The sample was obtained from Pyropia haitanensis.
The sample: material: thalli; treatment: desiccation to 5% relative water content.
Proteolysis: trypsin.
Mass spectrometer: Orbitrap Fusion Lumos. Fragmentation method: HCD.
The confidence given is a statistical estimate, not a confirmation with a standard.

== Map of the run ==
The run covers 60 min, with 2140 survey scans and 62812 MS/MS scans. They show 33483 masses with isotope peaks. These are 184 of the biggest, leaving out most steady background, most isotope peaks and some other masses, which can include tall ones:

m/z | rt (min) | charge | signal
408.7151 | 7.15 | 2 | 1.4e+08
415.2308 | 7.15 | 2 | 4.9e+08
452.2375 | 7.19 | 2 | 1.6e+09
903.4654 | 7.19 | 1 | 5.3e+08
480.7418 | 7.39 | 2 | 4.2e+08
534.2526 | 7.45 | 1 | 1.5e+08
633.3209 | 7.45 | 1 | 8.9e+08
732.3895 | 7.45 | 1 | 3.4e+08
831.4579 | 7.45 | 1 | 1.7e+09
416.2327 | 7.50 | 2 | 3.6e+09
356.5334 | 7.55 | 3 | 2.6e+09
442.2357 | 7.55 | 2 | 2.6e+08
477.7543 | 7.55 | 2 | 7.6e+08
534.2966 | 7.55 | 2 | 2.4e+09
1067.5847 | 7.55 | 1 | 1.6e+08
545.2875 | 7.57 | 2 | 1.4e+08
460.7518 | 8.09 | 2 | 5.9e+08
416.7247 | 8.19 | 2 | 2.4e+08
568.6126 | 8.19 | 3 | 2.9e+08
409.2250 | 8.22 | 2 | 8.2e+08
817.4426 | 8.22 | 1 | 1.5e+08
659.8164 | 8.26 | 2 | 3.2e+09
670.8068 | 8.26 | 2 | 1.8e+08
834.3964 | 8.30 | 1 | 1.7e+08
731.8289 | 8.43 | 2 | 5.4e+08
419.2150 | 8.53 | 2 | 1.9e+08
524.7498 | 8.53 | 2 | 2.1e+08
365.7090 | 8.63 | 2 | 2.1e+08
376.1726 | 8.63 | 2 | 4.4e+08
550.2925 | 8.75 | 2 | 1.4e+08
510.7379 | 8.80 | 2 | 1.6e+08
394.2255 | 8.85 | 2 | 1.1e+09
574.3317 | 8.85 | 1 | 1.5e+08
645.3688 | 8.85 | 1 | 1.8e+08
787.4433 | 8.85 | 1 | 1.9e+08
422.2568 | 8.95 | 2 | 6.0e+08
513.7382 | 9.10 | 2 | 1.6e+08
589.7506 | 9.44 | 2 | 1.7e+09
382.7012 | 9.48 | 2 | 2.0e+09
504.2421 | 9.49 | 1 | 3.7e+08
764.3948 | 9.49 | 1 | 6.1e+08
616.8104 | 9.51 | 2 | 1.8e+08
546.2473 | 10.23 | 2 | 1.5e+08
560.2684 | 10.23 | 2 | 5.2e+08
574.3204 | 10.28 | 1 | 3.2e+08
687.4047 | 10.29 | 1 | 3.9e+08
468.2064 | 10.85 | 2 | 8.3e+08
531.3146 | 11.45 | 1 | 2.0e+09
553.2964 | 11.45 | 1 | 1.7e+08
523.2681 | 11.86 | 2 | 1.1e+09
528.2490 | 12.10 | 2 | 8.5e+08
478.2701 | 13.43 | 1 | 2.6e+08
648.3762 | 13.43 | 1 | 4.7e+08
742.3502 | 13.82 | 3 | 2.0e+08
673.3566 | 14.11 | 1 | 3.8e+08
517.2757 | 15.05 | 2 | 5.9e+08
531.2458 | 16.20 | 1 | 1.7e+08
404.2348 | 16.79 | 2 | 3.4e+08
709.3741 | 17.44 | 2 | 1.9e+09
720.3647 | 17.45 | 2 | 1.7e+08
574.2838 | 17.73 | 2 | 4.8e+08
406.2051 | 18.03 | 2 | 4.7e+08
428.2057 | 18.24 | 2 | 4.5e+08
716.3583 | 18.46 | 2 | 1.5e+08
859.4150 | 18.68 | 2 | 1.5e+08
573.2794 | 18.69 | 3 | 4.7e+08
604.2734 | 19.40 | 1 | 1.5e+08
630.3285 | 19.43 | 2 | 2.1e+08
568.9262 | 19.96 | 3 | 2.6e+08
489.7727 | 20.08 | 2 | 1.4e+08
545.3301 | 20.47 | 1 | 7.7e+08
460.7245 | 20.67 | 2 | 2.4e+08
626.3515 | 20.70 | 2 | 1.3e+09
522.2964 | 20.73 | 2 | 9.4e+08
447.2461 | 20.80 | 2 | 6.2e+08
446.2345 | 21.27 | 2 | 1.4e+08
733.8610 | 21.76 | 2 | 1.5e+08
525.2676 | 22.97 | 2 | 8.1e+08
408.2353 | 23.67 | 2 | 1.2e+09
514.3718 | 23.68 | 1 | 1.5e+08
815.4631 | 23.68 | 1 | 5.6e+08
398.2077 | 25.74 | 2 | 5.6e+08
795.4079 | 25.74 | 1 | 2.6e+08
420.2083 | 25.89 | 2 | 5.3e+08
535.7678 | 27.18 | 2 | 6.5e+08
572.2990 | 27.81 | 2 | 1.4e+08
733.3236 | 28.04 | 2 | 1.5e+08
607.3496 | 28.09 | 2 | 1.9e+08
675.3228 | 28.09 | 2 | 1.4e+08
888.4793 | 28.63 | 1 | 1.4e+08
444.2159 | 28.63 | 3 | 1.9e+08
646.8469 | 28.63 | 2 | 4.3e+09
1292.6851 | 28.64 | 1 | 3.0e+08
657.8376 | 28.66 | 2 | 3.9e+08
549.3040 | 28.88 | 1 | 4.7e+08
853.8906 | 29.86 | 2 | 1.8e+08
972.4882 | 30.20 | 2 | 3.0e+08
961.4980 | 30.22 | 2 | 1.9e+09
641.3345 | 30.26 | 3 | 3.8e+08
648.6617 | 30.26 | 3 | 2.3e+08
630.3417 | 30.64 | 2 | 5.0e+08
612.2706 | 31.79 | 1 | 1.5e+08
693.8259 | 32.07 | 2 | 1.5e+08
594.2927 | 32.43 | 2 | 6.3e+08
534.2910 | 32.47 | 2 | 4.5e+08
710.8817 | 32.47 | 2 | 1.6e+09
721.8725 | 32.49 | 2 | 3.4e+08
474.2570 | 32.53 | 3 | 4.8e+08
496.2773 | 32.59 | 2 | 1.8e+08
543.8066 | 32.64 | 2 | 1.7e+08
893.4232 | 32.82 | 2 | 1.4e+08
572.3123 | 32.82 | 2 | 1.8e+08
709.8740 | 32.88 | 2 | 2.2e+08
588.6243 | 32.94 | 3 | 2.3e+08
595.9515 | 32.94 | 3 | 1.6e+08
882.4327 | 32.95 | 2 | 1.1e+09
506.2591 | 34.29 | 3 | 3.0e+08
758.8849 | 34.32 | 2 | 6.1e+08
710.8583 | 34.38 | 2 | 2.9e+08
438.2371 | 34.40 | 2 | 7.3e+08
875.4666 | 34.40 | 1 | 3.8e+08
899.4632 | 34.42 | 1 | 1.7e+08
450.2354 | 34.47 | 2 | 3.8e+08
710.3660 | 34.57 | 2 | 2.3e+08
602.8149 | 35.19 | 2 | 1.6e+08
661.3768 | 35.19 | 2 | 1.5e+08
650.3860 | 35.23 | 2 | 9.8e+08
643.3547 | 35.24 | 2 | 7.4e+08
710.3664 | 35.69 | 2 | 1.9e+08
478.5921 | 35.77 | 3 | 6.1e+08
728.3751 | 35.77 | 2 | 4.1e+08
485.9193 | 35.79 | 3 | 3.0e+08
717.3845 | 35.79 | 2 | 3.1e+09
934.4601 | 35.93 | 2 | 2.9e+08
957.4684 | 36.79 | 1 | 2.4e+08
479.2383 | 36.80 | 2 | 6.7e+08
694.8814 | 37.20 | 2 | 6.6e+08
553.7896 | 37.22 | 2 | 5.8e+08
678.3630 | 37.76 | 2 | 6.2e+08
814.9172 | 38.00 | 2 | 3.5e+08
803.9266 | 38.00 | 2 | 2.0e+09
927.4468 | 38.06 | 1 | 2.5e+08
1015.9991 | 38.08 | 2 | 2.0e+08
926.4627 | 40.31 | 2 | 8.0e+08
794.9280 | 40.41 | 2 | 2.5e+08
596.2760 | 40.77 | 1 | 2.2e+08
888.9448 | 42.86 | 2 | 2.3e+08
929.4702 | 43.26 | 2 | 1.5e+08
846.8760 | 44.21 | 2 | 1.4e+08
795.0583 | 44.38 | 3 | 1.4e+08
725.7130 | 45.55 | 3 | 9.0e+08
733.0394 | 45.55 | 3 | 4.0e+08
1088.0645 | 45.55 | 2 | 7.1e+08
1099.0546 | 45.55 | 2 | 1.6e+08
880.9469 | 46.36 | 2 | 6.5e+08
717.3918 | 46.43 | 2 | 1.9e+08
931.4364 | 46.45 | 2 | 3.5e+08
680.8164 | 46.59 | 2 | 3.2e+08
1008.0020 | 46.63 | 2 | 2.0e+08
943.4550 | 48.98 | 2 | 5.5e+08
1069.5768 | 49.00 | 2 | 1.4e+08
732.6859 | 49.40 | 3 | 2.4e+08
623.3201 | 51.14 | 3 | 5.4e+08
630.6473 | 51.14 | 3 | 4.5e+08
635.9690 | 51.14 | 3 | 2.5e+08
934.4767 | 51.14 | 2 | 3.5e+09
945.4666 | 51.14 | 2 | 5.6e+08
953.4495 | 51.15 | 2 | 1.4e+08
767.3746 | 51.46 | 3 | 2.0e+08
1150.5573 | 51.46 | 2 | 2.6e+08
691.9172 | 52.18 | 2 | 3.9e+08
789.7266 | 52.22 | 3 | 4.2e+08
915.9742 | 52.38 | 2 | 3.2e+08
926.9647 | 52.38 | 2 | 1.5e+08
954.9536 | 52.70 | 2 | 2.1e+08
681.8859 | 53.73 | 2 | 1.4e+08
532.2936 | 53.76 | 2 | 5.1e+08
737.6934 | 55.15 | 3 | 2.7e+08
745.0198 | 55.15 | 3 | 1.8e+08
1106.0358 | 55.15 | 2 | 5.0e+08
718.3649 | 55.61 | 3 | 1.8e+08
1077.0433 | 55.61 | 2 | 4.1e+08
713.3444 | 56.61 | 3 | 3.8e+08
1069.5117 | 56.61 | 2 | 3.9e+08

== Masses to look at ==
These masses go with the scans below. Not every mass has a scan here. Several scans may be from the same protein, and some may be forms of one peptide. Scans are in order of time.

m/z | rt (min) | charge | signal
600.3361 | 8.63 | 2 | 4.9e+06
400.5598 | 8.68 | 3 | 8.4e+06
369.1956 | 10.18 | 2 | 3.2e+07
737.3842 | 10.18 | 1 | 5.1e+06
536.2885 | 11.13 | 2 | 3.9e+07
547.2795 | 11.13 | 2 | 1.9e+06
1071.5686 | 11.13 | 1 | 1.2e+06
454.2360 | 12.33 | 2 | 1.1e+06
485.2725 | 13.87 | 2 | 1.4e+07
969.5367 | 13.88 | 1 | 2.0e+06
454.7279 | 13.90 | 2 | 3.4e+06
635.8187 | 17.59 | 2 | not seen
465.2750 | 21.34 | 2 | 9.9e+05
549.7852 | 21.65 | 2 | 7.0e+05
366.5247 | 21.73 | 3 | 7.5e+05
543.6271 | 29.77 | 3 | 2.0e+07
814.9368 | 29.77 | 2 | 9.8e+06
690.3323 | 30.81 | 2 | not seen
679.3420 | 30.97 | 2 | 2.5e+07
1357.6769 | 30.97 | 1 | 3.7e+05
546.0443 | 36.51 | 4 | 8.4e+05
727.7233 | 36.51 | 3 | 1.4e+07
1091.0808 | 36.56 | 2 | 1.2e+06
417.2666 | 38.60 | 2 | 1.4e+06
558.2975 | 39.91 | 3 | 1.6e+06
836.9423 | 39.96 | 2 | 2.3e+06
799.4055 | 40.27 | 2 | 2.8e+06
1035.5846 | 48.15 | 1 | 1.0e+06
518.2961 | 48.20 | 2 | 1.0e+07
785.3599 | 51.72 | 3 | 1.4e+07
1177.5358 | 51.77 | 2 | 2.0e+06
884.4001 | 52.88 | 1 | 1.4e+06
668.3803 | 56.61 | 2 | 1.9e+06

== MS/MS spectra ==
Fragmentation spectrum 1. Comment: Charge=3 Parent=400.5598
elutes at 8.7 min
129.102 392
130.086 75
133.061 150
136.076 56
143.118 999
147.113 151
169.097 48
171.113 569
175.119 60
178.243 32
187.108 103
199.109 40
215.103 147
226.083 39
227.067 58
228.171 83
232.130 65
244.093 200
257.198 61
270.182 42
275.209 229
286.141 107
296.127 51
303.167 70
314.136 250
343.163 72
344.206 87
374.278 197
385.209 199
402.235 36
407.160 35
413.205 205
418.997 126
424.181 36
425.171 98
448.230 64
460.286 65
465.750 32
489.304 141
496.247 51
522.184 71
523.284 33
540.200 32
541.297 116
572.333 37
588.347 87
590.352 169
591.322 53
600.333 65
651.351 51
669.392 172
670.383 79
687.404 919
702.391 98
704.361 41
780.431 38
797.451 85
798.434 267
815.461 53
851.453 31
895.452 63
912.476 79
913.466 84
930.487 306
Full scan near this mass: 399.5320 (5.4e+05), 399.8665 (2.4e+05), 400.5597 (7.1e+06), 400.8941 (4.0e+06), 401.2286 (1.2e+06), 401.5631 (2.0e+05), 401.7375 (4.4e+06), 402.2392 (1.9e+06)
Peak assignments: 147.113 y1; 275.209 y2; 374.278 y3; 489.304 y4; 590.352 y5; 687.404 y6; 344.206 y6^2; 815.461 y7; 930.487 y8; 465.750 y8^2; 171.113 b2; 270.182 b3; 385.209 b4; 129.102 y1-18; 130.086 y1-17; 257.198 y2-18; 669.392 y6-18; 670.383 y6-17; 797.451 y7-18; 798.434 y7-17; 912.476 y8-18; 913.466 y8-17; 143.118 a2; 600.333 precursor^2; 187.108 internal VD-28; 199.109 internal PT; 215.103 internal VD; 228.171 internal VK; 244.093 internal DQ; 286.141 internal AVD; 296.127 internal PTD-18; 314.136 internal PTD; 343.163 internal VDQ; 413.205 internal PTDV; 541.297 internal PTDVK
Assignment: VAVDQPTDVKK
Confidence: 99%
From: Uncharacterized protein (I4F81_000079, A0ACC3BHV6, Pyropia yezoensis)

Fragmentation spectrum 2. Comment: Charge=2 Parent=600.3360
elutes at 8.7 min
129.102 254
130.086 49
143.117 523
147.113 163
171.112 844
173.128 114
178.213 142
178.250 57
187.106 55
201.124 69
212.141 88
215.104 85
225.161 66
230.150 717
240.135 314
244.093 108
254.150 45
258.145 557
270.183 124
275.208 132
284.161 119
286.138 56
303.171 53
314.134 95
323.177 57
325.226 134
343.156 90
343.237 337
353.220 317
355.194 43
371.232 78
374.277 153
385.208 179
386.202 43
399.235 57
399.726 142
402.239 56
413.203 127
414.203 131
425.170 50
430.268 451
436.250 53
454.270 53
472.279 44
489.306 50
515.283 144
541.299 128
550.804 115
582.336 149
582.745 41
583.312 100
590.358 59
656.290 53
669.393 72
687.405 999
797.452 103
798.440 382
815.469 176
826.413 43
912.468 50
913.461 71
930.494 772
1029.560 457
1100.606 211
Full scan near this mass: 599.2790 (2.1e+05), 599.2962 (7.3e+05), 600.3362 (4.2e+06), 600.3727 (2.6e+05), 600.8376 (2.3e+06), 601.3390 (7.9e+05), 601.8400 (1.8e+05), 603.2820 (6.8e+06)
The same neutral mass as scan 1, in a different charge state and at about the same time. Shared peaks include scan 1's y1, y2, y3, y4, y5, y6, y7 and y8.
Peak assignments: 147.113 y1; 275.208 y2; 374.277 y3; 489.306 y4; 590.358 y5; 687.405 y6; 815.469 y7; 930.494 y8; 1029.560 y9; 515.283 y9^2; 1100.606 y10; 550.804 y10^2; 171.112 b2; 270.183 b3; 385.208 b4; 129.102 y1-18; 130.086 y1-17; 472.279 y4-17; 669.393 y6-18; 797.452 y7-18; 798.440 y7-17; 399.235 y7-18^2; 399.726 y7-17^2; 912.468 y8-18; 913.461 y8-17; 143.117 a2; 215.104 internal VD; 244.093 internal DQ; 286.138 internal AVD; 314.134 internal PTD; 413.203 internal PTDV; 541.299 internal PTDVK
Assignment: VAVDQPTDVKK
Confidence: 99%
From: Uncharacterized protein (I4F81_000079, A0ACC3BHV6, Pyropia yezoensis)

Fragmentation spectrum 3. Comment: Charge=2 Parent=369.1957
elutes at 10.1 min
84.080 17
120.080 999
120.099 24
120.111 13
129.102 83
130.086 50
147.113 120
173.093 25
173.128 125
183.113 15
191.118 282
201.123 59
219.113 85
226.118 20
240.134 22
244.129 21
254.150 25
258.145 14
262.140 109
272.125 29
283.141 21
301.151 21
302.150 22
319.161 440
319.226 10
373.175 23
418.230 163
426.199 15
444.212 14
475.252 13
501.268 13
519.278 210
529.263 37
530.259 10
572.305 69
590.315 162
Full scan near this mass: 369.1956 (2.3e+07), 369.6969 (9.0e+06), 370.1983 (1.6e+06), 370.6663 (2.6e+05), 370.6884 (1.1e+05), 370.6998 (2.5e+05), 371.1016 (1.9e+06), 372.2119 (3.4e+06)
Peak assignments: 147.113 y1; 262.140 y2; 319.161 y3; 418.230 y4; 519.278 y5; 590.315 y6; 219.113 b2; 129.102 y1-18; 130.086 y1-17; 244.129 y2-18; 301.151 y3-18; 501.268 y5-18; 572.305 y6-18; 302.150 b3-18; 191.118 a2; 173.093 internal AT; 173.128 internal TV-28; 183.113 internal TV-18; 201.123 internal TV; 240.134 internal TVG-18; 258.145 internal TVG; 272.125 internal VGD; 84.080 immonium K-17; 120.080 immonium F
Assignment: FATVGDK
Confidence: 99%
From: Uncharacterized protein (I4F81_000079, A0ACC3BHV6, Pyropia yezoensis)

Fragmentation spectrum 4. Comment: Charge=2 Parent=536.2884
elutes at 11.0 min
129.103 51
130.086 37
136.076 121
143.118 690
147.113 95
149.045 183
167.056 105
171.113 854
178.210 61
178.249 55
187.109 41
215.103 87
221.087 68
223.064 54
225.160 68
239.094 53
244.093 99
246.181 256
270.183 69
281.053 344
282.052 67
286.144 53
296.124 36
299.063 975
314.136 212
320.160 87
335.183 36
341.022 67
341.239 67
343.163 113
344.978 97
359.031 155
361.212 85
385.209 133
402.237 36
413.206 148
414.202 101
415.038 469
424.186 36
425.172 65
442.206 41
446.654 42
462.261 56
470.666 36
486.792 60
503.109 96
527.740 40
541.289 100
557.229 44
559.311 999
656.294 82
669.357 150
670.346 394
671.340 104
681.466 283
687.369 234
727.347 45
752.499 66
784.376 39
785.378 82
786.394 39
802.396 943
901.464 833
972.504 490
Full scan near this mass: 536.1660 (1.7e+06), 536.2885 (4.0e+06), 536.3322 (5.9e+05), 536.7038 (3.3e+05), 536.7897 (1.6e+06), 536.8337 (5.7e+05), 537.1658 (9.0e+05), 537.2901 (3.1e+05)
Compared with scan 2, the neutral mass is about 128.10 Da lighter. Recurring here: scan 2's b2, b3, b4 and y1. Shifted by that mass: that scan's y3 to 246.181 (y2 here), y4 to 361.212 (y3 here), y5 to 462.261 (y4 here), y6 to 559.311 (y5 here), y7 to 687.369 (y6 here).
Peak assignments: 147.113 y1; 246.181 y2; 361.212 y3; 462.261 y4; 559.311 y5; 687.369 y6; 802.396 y7; 901.464 y8; 972.504 y9; 171.113 b2; 270.183 b3; 385.209 b4; 129.103 y1-18; 130.086 y1-17; 669.357 y6-18; 670.346 y6-17; 335.183 y6-18^2; 784.376 y7-18; 785.378 y7-17; 143.118 a2; 187.109 internal VD-28; 215.103 internal VD; 244.093 internal DQ; 296.124 internal PTD-18; 314.136 internal PTD; 343.163 internal VDQ; 413.206 internal PTDV; 414.202 internal AVDQ
Assignment: VAVDQPTDVK
Confidence: 99%
From: Uncharacterized protein (I4F81_000079, A0ACC3BHV6, Pyropia yezoensis)

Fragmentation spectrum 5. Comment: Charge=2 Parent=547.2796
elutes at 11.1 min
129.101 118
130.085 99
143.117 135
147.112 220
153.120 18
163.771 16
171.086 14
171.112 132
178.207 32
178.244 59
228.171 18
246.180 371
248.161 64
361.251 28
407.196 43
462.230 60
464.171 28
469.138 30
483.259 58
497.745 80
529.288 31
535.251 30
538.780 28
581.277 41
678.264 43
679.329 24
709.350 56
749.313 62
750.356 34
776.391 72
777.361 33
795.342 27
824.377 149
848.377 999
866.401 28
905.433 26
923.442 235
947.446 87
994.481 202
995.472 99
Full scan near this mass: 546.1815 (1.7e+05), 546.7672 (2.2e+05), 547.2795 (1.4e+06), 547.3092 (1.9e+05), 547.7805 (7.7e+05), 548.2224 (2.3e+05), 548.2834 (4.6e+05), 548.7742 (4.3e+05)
Relative to scan 4, the neutral mass is about 21.98 Da heavier. Shared peaks include scan 4's b2, y1 and y2. Moved by the same mass: that scan's b4 to 407.196, y7 to 824.377, y8 to 923.442, y9 to 994.481.
Peak assignments: 147.112 y1; 246.180 y2; 824.377 y7; 923.442 y8; 462.230 y8^2; 994.481 y9; 497.745 y9^2; 171.112 b2; 407.196 b4; 535.251 b5; 848.377 b8; 947.446 b9; 129.101 y1-18; 130.085 y1-17; 228.171 y2-18; 905.433 y8-18; 143.117 a2
Assignment: VAVDQPTDVK + a sodium ion in place of a proton (+21.982 Da) (site open)
Confidence: 90%
From: Uncharacterized protein (I4F81_000079, A0ACC3BHV6, Pyropia yezoensis)

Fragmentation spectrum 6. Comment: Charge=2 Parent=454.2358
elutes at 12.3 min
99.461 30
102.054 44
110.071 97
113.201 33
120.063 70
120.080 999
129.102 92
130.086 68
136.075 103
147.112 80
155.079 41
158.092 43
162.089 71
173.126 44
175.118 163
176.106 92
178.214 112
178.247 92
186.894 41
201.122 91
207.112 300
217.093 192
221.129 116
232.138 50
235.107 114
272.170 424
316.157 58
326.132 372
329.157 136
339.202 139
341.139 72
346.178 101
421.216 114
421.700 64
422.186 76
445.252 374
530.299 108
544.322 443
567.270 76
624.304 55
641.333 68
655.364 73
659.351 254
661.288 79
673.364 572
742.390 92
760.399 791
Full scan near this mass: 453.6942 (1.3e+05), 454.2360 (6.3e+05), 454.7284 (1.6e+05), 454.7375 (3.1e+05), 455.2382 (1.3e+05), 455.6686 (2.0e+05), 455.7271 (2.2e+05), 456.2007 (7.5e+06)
Peak assignments: 175.118 y1; 232.138 y2; 346.178 y3; 445.252 y4; 544.322 y5; 673.364 y6; 760.399 y7; 235.107 b2; 158.092 y1-17; 329.157 y3-17; 655.364 y6-18; 742.390 y7-18; 217.093 b2-18; 207.112 a2; 102.054 immonium E; 120.080 immonium F
Assignment: FSEVVNGR
Confidence: 99%
From: Uncharacterized protein (I4F81_012592, A0ACC3CJ46, Pyropia yezoensis)

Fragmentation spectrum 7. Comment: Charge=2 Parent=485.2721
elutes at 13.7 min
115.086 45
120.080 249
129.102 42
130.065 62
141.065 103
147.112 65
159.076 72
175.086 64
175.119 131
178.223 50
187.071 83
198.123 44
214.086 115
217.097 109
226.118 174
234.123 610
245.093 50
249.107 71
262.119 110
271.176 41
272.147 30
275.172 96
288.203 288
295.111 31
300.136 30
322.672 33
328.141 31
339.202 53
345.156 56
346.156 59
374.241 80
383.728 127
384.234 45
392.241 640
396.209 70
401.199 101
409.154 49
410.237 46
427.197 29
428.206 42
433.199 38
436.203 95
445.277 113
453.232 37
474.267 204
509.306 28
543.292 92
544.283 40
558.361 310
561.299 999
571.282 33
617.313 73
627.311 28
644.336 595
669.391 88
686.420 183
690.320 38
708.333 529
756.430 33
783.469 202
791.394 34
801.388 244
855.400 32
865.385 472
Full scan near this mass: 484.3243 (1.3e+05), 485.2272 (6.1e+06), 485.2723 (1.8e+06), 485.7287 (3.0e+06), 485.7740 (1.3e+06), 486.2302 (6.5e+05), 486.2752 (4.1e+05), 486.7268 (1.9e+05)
Peak assignments: 147.112 y1; 275.172 y3; 374.241 y4; 445.277 y5; 558.361 y6; 686.420 y7; 783.469 y8; 392.241 y8^2; 187.071 b2; 129.102 y1-18; 669.391 y7-17; 383.728 y8-17^2; 159.076 a2; 339.202 internal PQL; 410.237 internal PQLA; 509.306 internal PQLAV
Assignment: ADPQLAVGAK
Confidence: 99%
From: Uncharacterized protein (I4F81_002466, A0ACC3BQH7, Pyropia yezoensis)

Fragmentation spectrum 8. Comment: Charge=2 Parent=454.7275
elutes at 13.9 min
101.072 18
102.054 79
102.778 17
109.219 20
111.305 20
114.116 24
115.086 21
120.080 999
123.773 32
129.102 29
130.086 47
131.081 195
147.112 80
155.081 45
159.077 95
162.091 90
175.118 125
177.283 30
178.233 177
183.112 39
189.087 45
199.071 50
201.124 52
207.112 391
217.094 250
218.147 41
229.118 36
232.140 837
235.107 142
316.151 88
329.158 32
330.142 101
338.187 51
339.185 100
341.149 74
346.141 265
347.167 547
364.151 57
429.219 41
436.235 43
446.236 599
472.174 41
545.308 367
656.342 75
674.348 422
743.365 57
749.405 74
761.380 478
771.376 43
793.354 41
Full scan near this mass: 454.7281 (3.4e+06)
Against scan 6, the neutral mass is about 0.98 Da heavier. The peaks in common include scan 6's b2, y1 and y2. Shifted by that mass: that scan's y3 to 347.167, y4 to 446.236, y5 to 545.308, y6 to 674.348, y7 to 761.380.
Peak assignments: 175.118 y1; 232.140 y2; 347.167 y3; 446.236 y4; 545.308 y5; 674.348 y6; 761.380 y7; 235.107 b2; 364.151 b3; 329.158 y3-18; 330.142 y3-17; 656.342 y6-18; 743.365 y7-18; 217.094 b2-18; 346.141 b3-18; 207.112 a2; 201.124 internal EV-28; 229.118 internal EV; 316.151 internal SEV; 102.054 immonium E; 120.080 immonium F
Assignment: FSEVVN(deam)GR
Confidence: 99%
From: Uncharacterized protein (I4F81_012592, A0ACC3CJ46, Pyropia yezoensis)

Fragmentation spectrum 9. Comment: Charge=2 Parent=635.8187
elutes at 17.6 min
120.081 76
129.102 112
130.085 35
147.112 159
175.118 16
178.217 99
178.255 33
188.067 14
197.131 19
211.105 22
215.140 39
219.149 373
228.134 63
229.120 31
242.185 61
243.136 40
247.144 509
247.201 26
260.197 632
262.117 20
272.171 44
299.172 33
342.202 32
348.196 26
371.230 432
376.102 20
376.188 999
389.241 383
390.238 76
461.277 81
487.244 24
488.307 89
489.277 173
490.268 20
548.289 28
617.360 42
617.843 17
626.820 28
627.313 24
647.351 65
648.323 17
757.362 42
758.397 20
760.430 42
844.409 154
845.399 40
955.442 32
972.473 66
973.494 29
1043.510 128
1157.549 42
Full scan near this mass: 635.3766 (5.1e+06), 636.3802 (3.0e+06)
Peak assignments: 262.117 y2; 757.362 y6; 844.409 y7; 972.473 y8; 1043.510 y9; 1157.549 y10; 228.134 b2; 299.172 b3; 955.442 y8-17; 211.105 b2-17; 626.820 precursor-18^2; 627.313 precursor-17^2
Assignment: INAQSNRPQGW
Confidence: 85%
From: Uncharacterized protein (I4F81_012592, A0ACC3CJ46, Pyropia yezoensis)

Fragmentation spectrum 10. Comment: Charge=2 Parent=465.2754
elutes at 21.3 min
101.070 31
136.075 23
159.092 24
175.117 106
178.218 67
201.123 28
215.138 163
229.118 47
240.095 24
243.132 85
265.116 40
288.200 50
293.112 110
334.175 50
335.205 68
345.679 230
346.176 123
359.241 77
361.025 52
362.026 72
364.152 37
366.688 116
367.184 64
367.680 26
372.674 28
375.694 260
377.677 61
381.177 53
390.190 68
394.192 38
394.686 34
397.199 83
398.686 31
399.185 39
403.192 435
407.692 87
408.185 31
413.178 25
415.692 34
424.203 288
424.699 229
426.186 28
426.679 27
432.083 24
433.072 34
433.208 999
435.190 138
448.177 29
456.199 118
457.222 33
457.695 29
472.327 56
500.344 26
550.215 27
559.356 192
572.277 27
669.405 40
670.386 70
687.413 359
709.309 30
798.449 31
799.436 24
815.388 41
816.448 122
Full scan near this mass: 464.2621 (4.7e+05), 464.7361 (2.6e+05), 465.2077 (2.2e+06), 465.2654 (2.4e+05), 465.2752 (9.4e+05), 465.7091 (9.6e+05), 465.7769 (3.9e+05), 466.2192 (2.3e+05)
Peak assignments: 175.117 y1; 288.200 y2; 359.241 y3; 472.327 y4; 559.356 y5; 687.413 y6; 816.448 y7; 243.132 b2; 669.405 y6-18; 670.386 y6-17; 335.205 y6-18^2; 798.449 y7-18; 799.436 y7-17; 215.138 a2; 101.070 immonium Q
Assignment: LEQSLALR
Confidence: 99%
From: Uncharacterized protein (I4F81_008329, A0ACC3C7U1, Pyropia yezoensis)

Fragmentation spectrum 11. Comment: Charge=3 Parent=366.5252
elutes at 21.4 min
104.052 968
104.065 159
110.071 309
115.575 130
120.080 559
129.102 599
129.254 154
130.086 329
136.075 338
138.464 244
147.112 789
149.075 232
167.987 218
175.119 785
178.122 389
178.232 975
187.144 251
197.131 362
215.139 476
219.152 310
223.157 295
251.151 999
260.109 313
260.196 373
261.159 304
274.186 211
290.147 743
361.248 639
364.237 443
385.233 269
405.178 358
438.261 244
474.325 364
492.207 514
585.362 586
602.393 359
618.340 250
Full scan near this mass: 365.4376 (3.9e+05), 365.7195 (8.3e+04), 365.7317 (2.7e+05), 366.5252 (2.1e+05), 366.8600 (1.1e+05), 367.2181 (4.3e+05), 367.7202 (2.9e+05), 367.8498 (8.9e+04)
Peak assignments: 175.119 y1; 290.147 y2; 405.178 y3; 492.207 y4; 251.151 b2; 364.237 b3; 223.157 a2; 110.071 immonium H
Assignment: LHIELSDDR
Confidence: 90%
From: a variant or close relative of Uncharacterized protein (I4F81_005675, A0ACC3BZY3, Pyropia yezoensis)

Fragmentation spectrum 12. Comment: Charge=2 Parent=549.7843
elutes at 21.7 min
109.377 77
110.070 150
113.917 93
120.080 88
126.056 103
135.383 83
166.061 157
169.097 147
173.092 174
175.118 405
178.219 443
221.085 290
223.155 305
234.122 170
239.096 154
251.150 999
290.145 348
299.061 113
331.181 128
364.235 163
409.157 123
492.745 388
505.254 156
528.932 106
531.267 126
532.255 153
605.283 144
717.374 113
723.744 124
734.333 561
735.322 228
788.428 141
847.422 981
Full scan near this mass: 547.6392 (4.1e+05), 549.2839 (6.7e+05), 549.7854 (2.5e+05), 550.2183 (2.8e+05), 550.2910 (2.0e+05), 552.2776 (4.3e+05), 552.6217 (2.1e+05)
Peak assignments: 175.118 y1; 290.145 y2; 605.283 y5; 734.333 y6; 847.422 y7; 492.745 y8^2; 251.150 b2; 364.235 b3; 223.155 a2; 110.070 immonium H
Assignment: LHIELSDDR picked at isotope +1
Confidence: 99%
From: a variant or close relative of Uncharacterized protein (I4F81_005675, A0ACC3BZY3, Pyropia yezoensis)

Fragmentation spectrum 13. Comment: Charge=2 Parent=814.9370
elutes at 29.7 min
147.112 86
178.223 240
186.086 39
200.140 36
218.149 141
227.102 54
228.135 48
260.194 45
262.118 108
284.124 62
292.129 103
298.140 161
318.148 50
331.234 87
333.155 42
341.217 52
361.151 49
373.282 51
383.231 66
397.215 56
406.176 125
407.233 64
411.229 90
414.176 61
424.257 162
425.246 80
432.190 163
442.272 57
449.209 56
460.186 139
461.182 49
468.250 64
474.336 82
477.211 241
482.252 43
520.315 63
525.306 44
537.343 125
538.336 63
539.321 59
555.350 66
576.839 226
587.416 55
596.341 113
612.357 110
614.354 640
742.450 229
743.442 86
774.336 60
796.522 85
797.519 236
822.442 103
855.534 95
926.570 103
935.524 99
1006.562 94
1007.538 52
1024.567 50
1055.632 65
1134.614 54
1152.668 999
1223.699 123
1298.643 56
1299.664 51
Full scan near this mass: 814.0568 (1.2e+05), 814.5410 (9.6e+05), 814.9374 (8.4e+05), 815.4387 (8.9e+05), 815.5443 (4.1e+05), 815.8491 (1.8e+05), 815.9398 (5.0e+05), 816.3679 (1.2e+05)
Peak assignments: 147.112 y1; 218.149 y2; 331.234 y3; 614.354 y6; 742.450 y7; 855.534 y8; 926.570 y9; 1152.668 y11; 576.839 y11^2; 1223.699 y12; 612.357 y12^2; 292.129 b3; 406.176 b4; 477.211 b5; 774.336 b8; 1298.643 b13; 200.140 y2-18; 596.341 y6-18; 460.186 b5-17; 227.102 internal PE; 262.118 internal FN; 284.124 internal PAD; 298.140 internal APE; 333.155 internal FNA; 468.250 internal PADIA; 539.321 internal PEAIK
Assignment: SGFNAPEAIKPADIAK
Confidence: 99%
From: Uncharacterized protein (I4F81_002466, A0ACC3BQH7, Pyropia yezoensis)

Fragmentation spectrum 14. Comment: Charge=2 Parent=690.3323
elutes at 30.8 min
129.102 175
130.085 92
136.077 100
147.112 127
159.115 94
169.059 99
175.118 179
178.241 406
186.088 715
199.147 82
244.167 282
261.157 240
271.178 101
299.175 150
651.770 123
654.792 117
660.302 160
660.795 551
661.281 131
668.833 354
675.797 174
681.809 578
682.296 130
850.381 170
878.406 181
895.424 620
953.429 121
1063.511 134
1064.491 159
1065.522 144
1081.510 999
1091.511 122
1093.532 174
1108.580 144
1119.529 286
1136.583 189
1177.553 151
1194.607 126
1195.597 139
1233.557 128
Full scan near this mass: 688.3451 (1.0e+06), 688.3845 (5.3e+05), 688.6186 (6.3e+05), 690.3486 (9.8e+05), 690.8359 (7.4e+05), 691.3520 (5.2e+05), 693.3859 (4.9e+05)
Peak assignments: 147.112 y1; 261.157 y2; 895.424 y8; 1081.510 y9; 1194.607 y10; 186.088 b2; 299.175 b3; 1119.529 b10; 1233.557 b11; 129.102 y1-18; 130.085 y1-17; 878.406 y8-17; 1063.511 y9-18; 1064.491 y9-17; 1177.553 y10-17; 169.059 b2-17; 271.178 a3; 681.809 precursor-17^2
Assignment: ANIWGVEPTENK plus a sodium ion in place of a proton (+21.982 Da), site not determined
Confidence: 40%
From: Uncharacterized protein (I4F81_009064, A0ACC3C9J8, Pyropia yezoensis), if the peptide is right

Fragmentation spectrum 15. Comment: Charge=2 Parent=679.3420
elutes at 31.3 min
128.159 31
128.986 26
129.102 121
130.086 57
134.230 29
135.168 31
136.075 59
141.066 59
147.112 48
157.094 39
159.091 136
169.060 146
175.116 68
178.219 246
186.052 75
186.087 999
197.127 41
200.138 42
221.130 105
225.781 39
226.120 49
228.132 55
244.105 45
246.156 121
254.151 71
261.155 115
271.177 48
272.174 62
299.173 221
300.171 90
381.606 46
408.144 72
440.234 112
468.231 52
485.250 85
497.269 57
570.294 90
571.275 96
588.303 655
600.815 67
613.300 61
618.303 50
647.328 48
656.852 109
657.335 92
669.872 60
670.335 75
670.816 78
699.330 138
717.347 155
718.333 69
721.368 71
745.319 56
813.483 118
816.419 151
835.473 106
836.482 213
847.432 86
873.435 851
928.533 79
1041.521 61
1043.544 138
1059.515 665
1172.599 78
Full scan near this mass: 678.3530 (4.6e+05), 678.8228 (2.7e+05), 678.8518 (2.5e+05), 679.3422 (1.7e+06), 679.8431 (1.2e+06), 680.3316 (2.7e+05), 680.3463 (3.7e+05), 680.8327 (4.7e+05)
Peak assignments: 147.112 y1; 261.155 y2; 588.303 y5; 717.347 y6; 816.419 y7; 873.435 y8; 1059.515 y9; 1172.599 y10; 186.087 b2; 299.173 b3; 485.250 b4; 129.102 y1-18; 130.086 y1-17; 570.294 y5-18; 571.275 y5-17; 699.330 y6-18; 169.060 b2-17; 468.231 b4-17; 271.177 a3; 670.335 precursor-18^2; 670.816 precursor-17^2; 300.171 internal IW; 159.091 immonium W
Assignment: ANIWGVEPTENK
Confidence: 99%
From: Uncharacterized protein (I4F81_009064, A0ACC3C9J8, Pyropia yezoensis)

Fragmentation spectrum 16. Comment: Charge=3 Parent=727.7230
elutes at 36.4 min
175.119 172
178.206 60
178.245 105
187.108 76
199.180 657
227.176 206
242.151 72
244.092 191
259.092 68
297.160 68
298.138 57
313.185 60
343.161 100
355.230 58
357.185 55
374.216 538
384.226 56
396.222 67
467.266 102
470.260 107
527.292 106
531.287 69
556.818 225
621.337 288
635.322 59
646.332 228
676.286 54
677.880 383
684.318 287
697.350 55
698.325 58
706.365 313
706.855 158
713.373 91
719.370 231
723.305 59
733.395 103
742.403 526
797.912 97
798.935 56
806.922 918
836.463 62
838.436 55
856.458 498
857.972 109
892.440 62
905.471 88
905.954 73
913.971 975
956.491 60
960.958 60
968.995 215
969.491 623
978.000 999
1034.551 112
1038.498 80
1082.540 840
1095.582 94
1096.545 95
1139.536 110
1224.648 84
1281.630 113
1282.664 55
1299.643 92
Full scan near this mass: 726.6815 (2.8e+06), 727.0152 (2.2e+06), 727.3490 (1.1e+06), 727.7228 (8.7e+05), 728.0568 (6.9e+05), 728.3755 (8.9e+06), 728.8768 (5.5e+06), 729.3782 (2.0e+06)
Peak assignments: 175.119 y1; 527.292 y5; 556.818 y11^2; 621.337 y12^2; 677.880 y13^2; 742.403 y14^2; 806.922 y15^2; 856.458 y16^2; 913.971 y17^2; 978.000 y18^2; 1034.551 y19^2; 227.176 b2; 355.230 b3; 470.260 b4; 836.463 y8-17; 1095.582 y11-17; 1224.648 y12-17; 733.395 y14-18^2; 797.912 y15-18^2; 905.471 y17-17^2; 968.995 y18-18^2; 969.491 y18-17^2; 199.180 a2; 242.151 internal IQ; 244.092 internal QD; 259.092 internal EE; 343.161 internal QDV
Assignment: IIQDVEELETSAAVRPGTPR
Confidence: 99%
From: Uncharacterized protein (I4F81_002466, A0ACC3BQH7, Pyropia yezoensis)

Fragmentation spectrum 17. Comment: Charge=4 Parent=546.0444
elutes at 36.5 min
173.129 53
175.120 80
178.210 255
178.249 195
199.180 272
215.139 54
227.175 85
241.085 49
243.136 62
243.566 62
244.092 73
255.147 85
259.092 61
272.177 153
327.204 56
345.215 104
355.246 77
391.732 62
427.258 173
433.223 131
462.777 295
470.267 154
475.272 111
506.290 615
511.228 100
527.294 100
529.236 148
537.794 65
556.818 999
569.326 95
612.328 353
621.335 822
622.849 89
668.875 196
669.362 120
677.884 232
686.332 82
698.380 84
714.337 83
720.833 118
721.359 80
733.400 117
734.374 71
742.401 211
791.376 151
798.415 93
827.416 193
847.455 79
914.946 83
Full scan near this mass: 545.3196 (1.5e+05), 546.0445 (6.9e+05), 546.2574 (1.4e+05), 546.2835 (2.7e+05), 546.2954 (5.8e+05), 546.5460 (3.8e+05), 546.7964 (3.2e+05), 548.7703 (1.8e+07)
Same neutral mass as scan 16, in a different charge state and at about the same time. Recurring here: that scan's b2, b4, y1, y5, y11^2, y12^2, y13^2 and y14^2.
Peak assignments: 175.120 y1; 272.177 y2; 527.294 y5; 391.732 y7^2; 427.258 y8^2; 462.777 y9^2; 506.290 y10^2; 556.818 y11^2; 621.335 y12^2; 677.884 y13^2; 742.401 y14^2; 227.175 b2; 470.267 b4; 569.326 b5; 698.380 b6; 827.416 b7; 255.147 y2-17; 612.328 y12-18^2; 668.875 y13-18^2; 669.362 y13-17^2; 733.400 y14-18^2; 798.415 y15-17^2; 847.455 y16-18^2; 199.180 a2; 215.139 internal EL-28; 241.085 internal EE-18; 243.136 internal EL; 244.092 internal QD; 259.092 internal EE
Assignment: IIQDVEELETSAAVRPGTPR
Confidence: 99%
From: Uncharacterized protein (I4F81_002466, A0ACC3BQH7, Pyropia yezoensis)

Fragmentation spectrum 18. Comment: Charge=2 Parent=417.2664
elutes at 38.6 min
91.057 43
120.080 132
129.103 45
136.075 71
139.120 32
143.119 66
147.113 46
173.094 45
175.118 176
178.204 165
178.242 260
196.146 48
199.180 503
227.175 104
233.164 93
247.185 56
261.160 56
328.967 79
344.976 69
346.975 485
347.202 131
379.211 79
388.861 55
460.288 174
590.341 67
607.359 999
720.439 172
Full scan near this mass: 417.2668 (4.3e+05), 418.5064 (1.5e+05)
Peak assignments: 175.118 y1; 347.202 y3; 460.288 y4; 607.359 y5; 720.439 y6; 227.175 b2; 199.180 a2; 233.164 internal IF-28; 261.160 internal IF; 120.080 immonium F
Assignment: IIFLTAR
Confidence: 98%
From: Uncharacterized protein (I4F81_008329, A0ACC3C7U1, Pyropia yezoensis)

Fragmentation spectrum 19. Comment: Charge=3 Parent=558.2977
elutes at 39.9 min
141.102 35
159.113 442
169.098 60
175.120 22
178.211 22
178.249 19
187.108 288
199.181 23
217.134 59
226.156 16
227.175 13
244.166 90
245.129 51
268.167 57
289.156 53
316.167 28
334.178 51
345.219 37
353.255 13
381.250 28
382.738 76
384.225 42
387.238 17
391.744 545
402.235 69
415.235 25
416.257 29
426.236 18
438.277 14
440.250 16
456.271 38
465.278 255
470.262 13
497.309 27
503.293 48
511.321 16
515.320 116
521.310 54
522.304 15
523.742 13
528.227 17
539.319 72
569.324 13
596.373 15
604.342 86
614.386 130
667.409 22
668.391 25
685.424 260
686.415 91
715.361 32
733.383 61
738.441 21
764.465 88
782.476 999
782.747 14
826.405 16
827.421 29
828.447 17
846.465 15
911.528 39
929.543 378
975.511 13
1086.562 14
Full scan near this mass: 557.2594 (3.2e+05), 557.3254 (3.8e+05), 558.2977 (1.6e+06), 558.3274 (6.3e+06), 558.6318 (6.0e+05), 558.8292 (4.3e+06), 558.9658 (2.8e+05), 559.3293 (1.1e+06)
Against scan 16, the neutral mass is about 508.28 Da lighter. The peaks in common include scan 16's b2, b4 and y1.
Peak assignments: 175.120 y1; 345.219 y3; 416.257 y4; 503.293 y5; 604.342 y6; 733.383 y7; 846.465 y8; 975.511 y9; 227.175 b2; 470.262 b4; 569.324 b5; 827.421 b7; 715.361 y7-18; 828.447 y8-18; 1086.562 y10-18; 199.181 a2
Assignment: IIQDVEELETSAAVR
Confidence: 90%
From: Uncharacterized protein (I4F81_002466, A0ACC3BQH7, Pyropia yezoensis)

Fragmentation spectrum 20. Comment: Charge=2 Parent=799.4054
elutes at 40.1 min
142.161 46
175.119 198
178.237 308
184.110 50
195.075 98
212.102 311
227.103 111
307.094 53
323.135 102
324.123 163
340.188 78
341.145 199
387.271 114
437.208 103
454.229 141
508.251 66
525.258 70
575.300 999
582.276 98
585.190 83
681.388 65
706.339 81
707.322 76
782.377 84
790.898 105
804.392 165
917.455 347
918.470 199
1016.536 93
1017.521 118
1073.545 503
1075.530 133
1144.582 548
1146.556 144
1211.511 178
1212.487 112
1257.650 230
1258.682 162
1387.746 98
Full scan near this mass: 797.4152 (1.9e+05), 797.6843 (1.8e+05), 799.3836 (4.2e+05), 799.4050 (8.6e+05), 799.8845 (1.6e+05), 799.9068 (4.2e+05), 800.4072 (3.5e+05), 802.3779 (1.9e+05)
Peak assignments: 175.119 y1; 575.300 y5; 917.455 y8; 1016.536 y9; 1073.545 y10; 1144.582 y11; 1257.650 y12; 212.102 b2; 341.145 b3; 454.229 b4; 525.258 b5; 195.075 b2-17; 323.135 b3-18; 324.123 b3-17; 437.208 b4-17; 184.110 a2; 790.898 precursor-17^2; 227.103 internal PE; 340.188 internal PEL
Assignment: NPELAGVLNDPATMR
Confidence: 99%
From: Uncharacterized protein (I4F81_001853, A0ACC3BNC6, Pyropia yezoensis)

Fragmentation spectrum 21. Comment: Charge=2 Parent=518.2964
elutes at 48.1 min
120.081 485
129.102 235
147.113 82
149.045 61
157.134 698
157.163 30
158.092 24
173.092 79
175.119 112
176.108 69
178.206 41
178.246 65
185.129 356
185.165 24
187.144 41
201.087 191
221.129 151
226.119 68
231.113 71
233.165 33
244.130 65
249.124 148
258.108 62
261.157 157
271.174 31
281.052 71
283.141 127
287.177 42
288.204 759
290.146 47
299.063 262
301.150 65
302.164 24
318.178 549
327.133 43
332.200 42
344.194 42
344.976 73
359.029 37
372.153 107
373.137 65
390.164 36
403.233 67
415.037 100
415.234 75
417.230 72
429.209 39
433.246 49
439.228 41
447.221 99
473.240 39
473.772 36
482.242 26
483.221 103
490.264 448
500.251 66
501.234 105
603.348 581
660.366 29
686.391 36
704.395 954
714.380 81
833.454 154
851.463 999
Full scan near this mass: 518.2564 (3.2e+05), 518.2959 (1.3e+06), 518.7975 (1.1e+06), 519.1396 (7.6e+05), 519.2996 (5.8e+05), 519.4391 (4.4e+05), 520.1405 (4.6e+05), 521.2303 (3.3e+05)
Peak assignments: 175.119 y1; 288.204 y2; 403.233 y3; 490.264 y4; 603.348 y5; 704.395 y6; 851.463 y7; 185.129 b2; 332.200 b3; 433.246 b4; 158.092 y1-17; 271.174 y2-17; 473.240 y4-17; 686.391 y6-18; 833.454 y7-18; 417.230 y7-18^2; 473.772 y8-18^2; 415.234 b4-18; 157.134 a2; 221.129 internal FT-28; 231.113 internal FT-18; 249.124 internal FT; 120.081 immonium F
Assignment: ALFTISDLR
Confidence: 99%
From: Uncharacterized protein (I4F81_002466, A0ACC3BQH7, Pyropia yezoensis)

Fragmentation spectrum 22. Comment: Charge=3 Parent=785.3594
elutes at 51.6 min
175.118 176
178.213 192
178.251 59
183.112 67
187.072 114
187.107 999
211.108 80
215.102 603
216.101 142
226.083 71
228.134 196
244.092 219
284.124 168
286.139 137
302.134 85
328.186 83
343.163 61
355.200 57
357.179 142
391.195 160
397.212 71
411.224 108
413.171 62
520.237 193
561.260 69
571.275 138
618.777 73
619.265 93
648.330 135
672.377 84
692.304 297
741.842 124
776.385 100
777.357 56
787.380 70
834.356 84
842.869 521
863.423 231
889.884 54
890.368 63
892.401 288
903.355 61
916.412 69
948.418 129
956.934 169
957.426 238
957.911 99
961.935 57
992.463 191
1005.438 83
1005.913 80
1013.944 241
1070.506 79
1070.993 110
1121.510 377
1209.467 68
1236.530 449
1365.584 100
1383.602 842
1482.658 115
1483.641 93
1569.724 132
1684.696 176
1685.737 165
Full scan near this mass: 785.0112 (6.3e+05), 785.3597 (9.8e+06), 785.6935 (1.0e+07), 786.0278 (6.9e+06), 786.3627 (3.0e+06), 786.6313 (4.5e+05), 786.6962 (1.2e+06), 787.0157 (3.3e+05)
Peak assignments: 175.118 y1; 391.195 y3; 520.237 y4; 648.330 y5; 776.385 y6; 863.423 y7; 1482.658 y12; 741.842 y12^2; 1569.724 y13; 842.869 y14^2; 892.401 y15^2; 956.934 y16^2; 1013.944 y17^2; 1070.506 y18^2; 215.102 b2; 328.186 b3; 571.275 b5; 834.356 y14-17^2; 948.418 y16-17^2; 1005.438 y17-17^2; 187.107 a2; 226.083 internal NE-18; 228.134 internal LN; 244.092 internal NE; 284.124 internal VDS-18; 302.134 internal VDS; 343.163 internal NEV; 357.179 internal LNE
Assignment: N(deam)VLNEVDSIFDEDSQKETDR
Confidence: 95%
From: Uncharacterized protein (I4F81_002466, A0ACC3BQH7, Pyropia yezoensis)

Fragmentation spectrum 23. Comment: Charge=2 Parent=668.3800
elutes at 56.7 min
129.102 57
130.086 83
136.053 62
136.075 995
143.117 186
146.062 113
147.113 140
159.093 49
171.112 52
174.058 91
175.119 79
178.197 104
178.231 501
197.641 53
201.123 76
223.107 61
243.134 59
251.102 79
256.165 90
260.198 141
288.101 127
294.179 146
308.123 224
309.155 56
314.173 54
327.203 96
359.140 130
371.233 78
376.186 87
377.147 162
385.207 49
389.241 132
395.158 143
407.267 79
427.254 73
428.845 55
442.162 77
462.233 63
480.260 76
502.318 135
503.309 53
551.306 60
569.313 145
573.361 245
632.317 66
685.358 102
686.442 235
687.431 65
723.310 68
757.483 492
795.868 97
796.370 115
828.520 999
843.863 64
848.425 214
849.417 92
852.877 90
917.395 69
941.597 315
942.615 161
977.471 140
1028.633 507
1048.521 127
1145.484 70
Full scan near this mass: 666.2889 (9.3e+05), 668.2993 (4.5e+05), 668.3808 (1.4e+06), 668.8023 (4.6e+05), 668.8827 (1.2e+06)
Peak assignments: 147.113 y1; 260.198 y2; 389.241 y3; 502.318 y4; 573.361 y5; 686.442 y6; 757.483 y7; 828.520 y8; 941.597 y9; 1028.633 y10; 308.123 b3; 395.158 b4; 129.102 y1-18; 130.086 y1-17; 371.233 y3-18; 377.147 b4-18; 201.123 internal SL; 223.107 internal YS-28; 243.134 internal LE; 251.102 internal YS; 256.165 internal LAA; 314.173 internal ALE; 327.203 internal AALA; 427.254 internal LALE; 136.075 immonium Y
Assignment: SGYSLAALALELK
Confidence: 99%
From: Uncharacterized protein (I4F81_008329, A0ACC3C7U1, Pyropia yezoensis)

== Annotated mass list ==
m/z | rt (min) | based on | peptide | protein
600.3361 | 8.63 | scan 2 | VAVDQPTDVKK | Uncharacterized protein (A0ACC3BHV6)
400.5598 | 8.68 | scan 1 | VAVDQPTDVKK | Uncharacterized protein (A0ACC3BHV6)
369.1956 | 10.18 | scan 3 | FATVGDK | Uncharacterized protein (A0ACC3BHV6)
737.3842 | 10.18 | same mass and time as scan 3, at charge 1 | FATVGDK | Uncharacterized protein (A0ACC3BHV6)
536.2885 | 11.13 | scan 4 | VAVDQPTDVK | Uncharacterized protein (A0ACC3BHV6)
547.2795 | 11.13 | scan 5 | VAVDQPTDVK with a sodium ion in place of a proton (+21.982 Da) (unlocalised) | Uncharacterized protein (A0ACC3BHV6)
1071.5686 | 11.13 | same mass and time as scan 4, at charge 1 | VAVDQPTDVK | Uncharacterized protein (A0ACC3BHV6)
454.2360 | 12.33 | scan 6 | FSEVVNGR | Uncharacterized protein (A0ACC3CJ46)
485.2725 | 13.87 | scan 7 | ADPQLAVGAK | Uncharacterized protein (A0ACC3BQH7)
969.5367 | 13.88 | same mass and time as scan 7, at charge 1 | ADPQLAVGAK | Uncharacterized protein (A0ACC3BQH7)
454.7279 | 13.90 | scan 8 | FSEVVN(deam)GR | Uncharacterized protein (A0ACC3CJ46)
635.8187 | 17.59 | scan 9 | INAQSNRPQGW | Uncharacterized protein (A0ACC3CJ46)
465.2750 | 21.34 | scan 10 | LEQSLALR | Uncharacterized protein (A0ACC3C7U1)
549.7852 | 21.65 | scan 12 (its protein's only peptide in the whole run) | LHIELSDDR picked at isotope +1 | a variant or close relative of Uncharacterized protein (A0ACC3BZY3) (rests on one peptide)
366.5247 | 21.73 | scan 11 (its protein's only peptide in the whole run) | LHIELSDDR | a variant or close relative of Uncharacterized protein (A0ACC3BZY3) (rests on one peptide)
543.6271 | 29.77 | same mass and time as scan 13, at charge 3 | SGFNAPEAIKPADIAK | Uncharacterized protein (A0ACC3BQH7)
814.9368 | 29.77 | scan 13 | SGFNAPEAIKPADIAK | Uncharacterized protein (A0ACC3BQH7)
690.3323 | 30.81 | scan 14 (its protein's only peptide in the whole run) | ANIWGVEPTENK with a sodium ion in place of a proton (+21.982 Da); the site is not settled (only a guess) | Uncharacterized protein (A0ACC3C9J8), if the peptide is right (rests on one peptide)
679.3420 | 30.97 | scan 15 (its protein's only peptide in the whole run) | ANIWGVEPTENK | Uncharacterized protein (A0ACC3C9J8) (rests on one peptide)
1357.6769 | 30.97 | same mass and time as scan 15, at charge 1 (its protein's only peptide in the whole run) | ANIWGVEPTENK | Uncharacterized protein (A0ACC3C9J8) (rests on one peptide)
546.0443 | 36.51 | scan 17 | IIQDVEELETSAAVRPGTPR | Uncharacterized protein (A0ACC3BQH7)
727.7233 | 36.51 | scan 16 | IIQDVEELETSAAVRPGTPR | Uncharacterized protein (A0ACC3BQH7)
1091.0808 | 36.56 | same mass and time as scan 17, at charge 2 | IIQDVEELETSAAVRPGTPR | Uncharacterized protein (A0ACC3BQH7)
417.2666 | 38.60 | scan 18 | IIFLTAR | Uncharacterized protein (A0ACC3C7U1)
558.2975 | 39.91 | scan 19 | IIQDVEELETSAAVR | Uncharacterized protein (A0ACC3BQH7)
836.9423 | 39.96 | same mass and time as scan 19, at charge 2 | IIQDVEELETSAAVR | Uncharacterized protein (A0ACC3BQH7)
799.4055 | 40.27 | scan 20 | NPELAGVLNDPATMR | Uncharacterized protein (A0ACC3BNC6)
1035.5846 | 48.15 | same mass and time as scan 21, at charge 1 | ALFTISDLR | Uncharacterized protein (A0ACC3BQH7)
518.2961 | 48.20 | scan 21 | ALFTISDLR | Uncharacterized protein (A0ACC3BQH7)
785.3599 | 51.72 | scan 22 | N(deam)VLNEVDSIFDEDSQKETDR | Uncharacterized protein (A0ACC3BQH7)
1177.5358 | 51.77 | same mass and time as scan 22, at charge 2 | N(deam)VLNEVDSIFDEDSQKETDR | Uncharacterized protein (A0ACC3BQH7)
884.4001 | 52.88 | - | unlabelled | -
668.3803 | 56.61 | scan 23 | SGYSLAALALELK | Uncharacterized protein (A0ACC3C7U1)

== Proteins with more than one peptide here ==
- Scans 1, 2, 3, 4 and 5: 3 peptides of Uncharacterized protein (I4F81_000079, A0ACC3BHV6, Pyropia yezoensis). These scans cover residues 39-45 and 87-97 of its 151 residues.
- Scans 6, 8 and 9: 2 peptides of Uncharacterized protein (I4F81_012592, A0ACC3CJ46, Pyropia yezoensis). These scans cover residues 69-79 and 82-89 of its 143 residues.
- Scans 7, 13, 16, 17, 19, 21 and 22: 6 peptides of Uncharacterized protein (I4F81_002466, A0ACC3BQH7, Pyropia yezoensis). These scans cover residues 27-42, 75-84, 87-115 and 120-139 of its 166 residues.
- Scans 10, 18 and 23: 3 peptides of Uncharacterized protein (I4F81_008329, A0ACC3C7U1, Pyropia yezoensis). These scans cover residues 134-146, 268-275 and 295-301 of its 310 residues.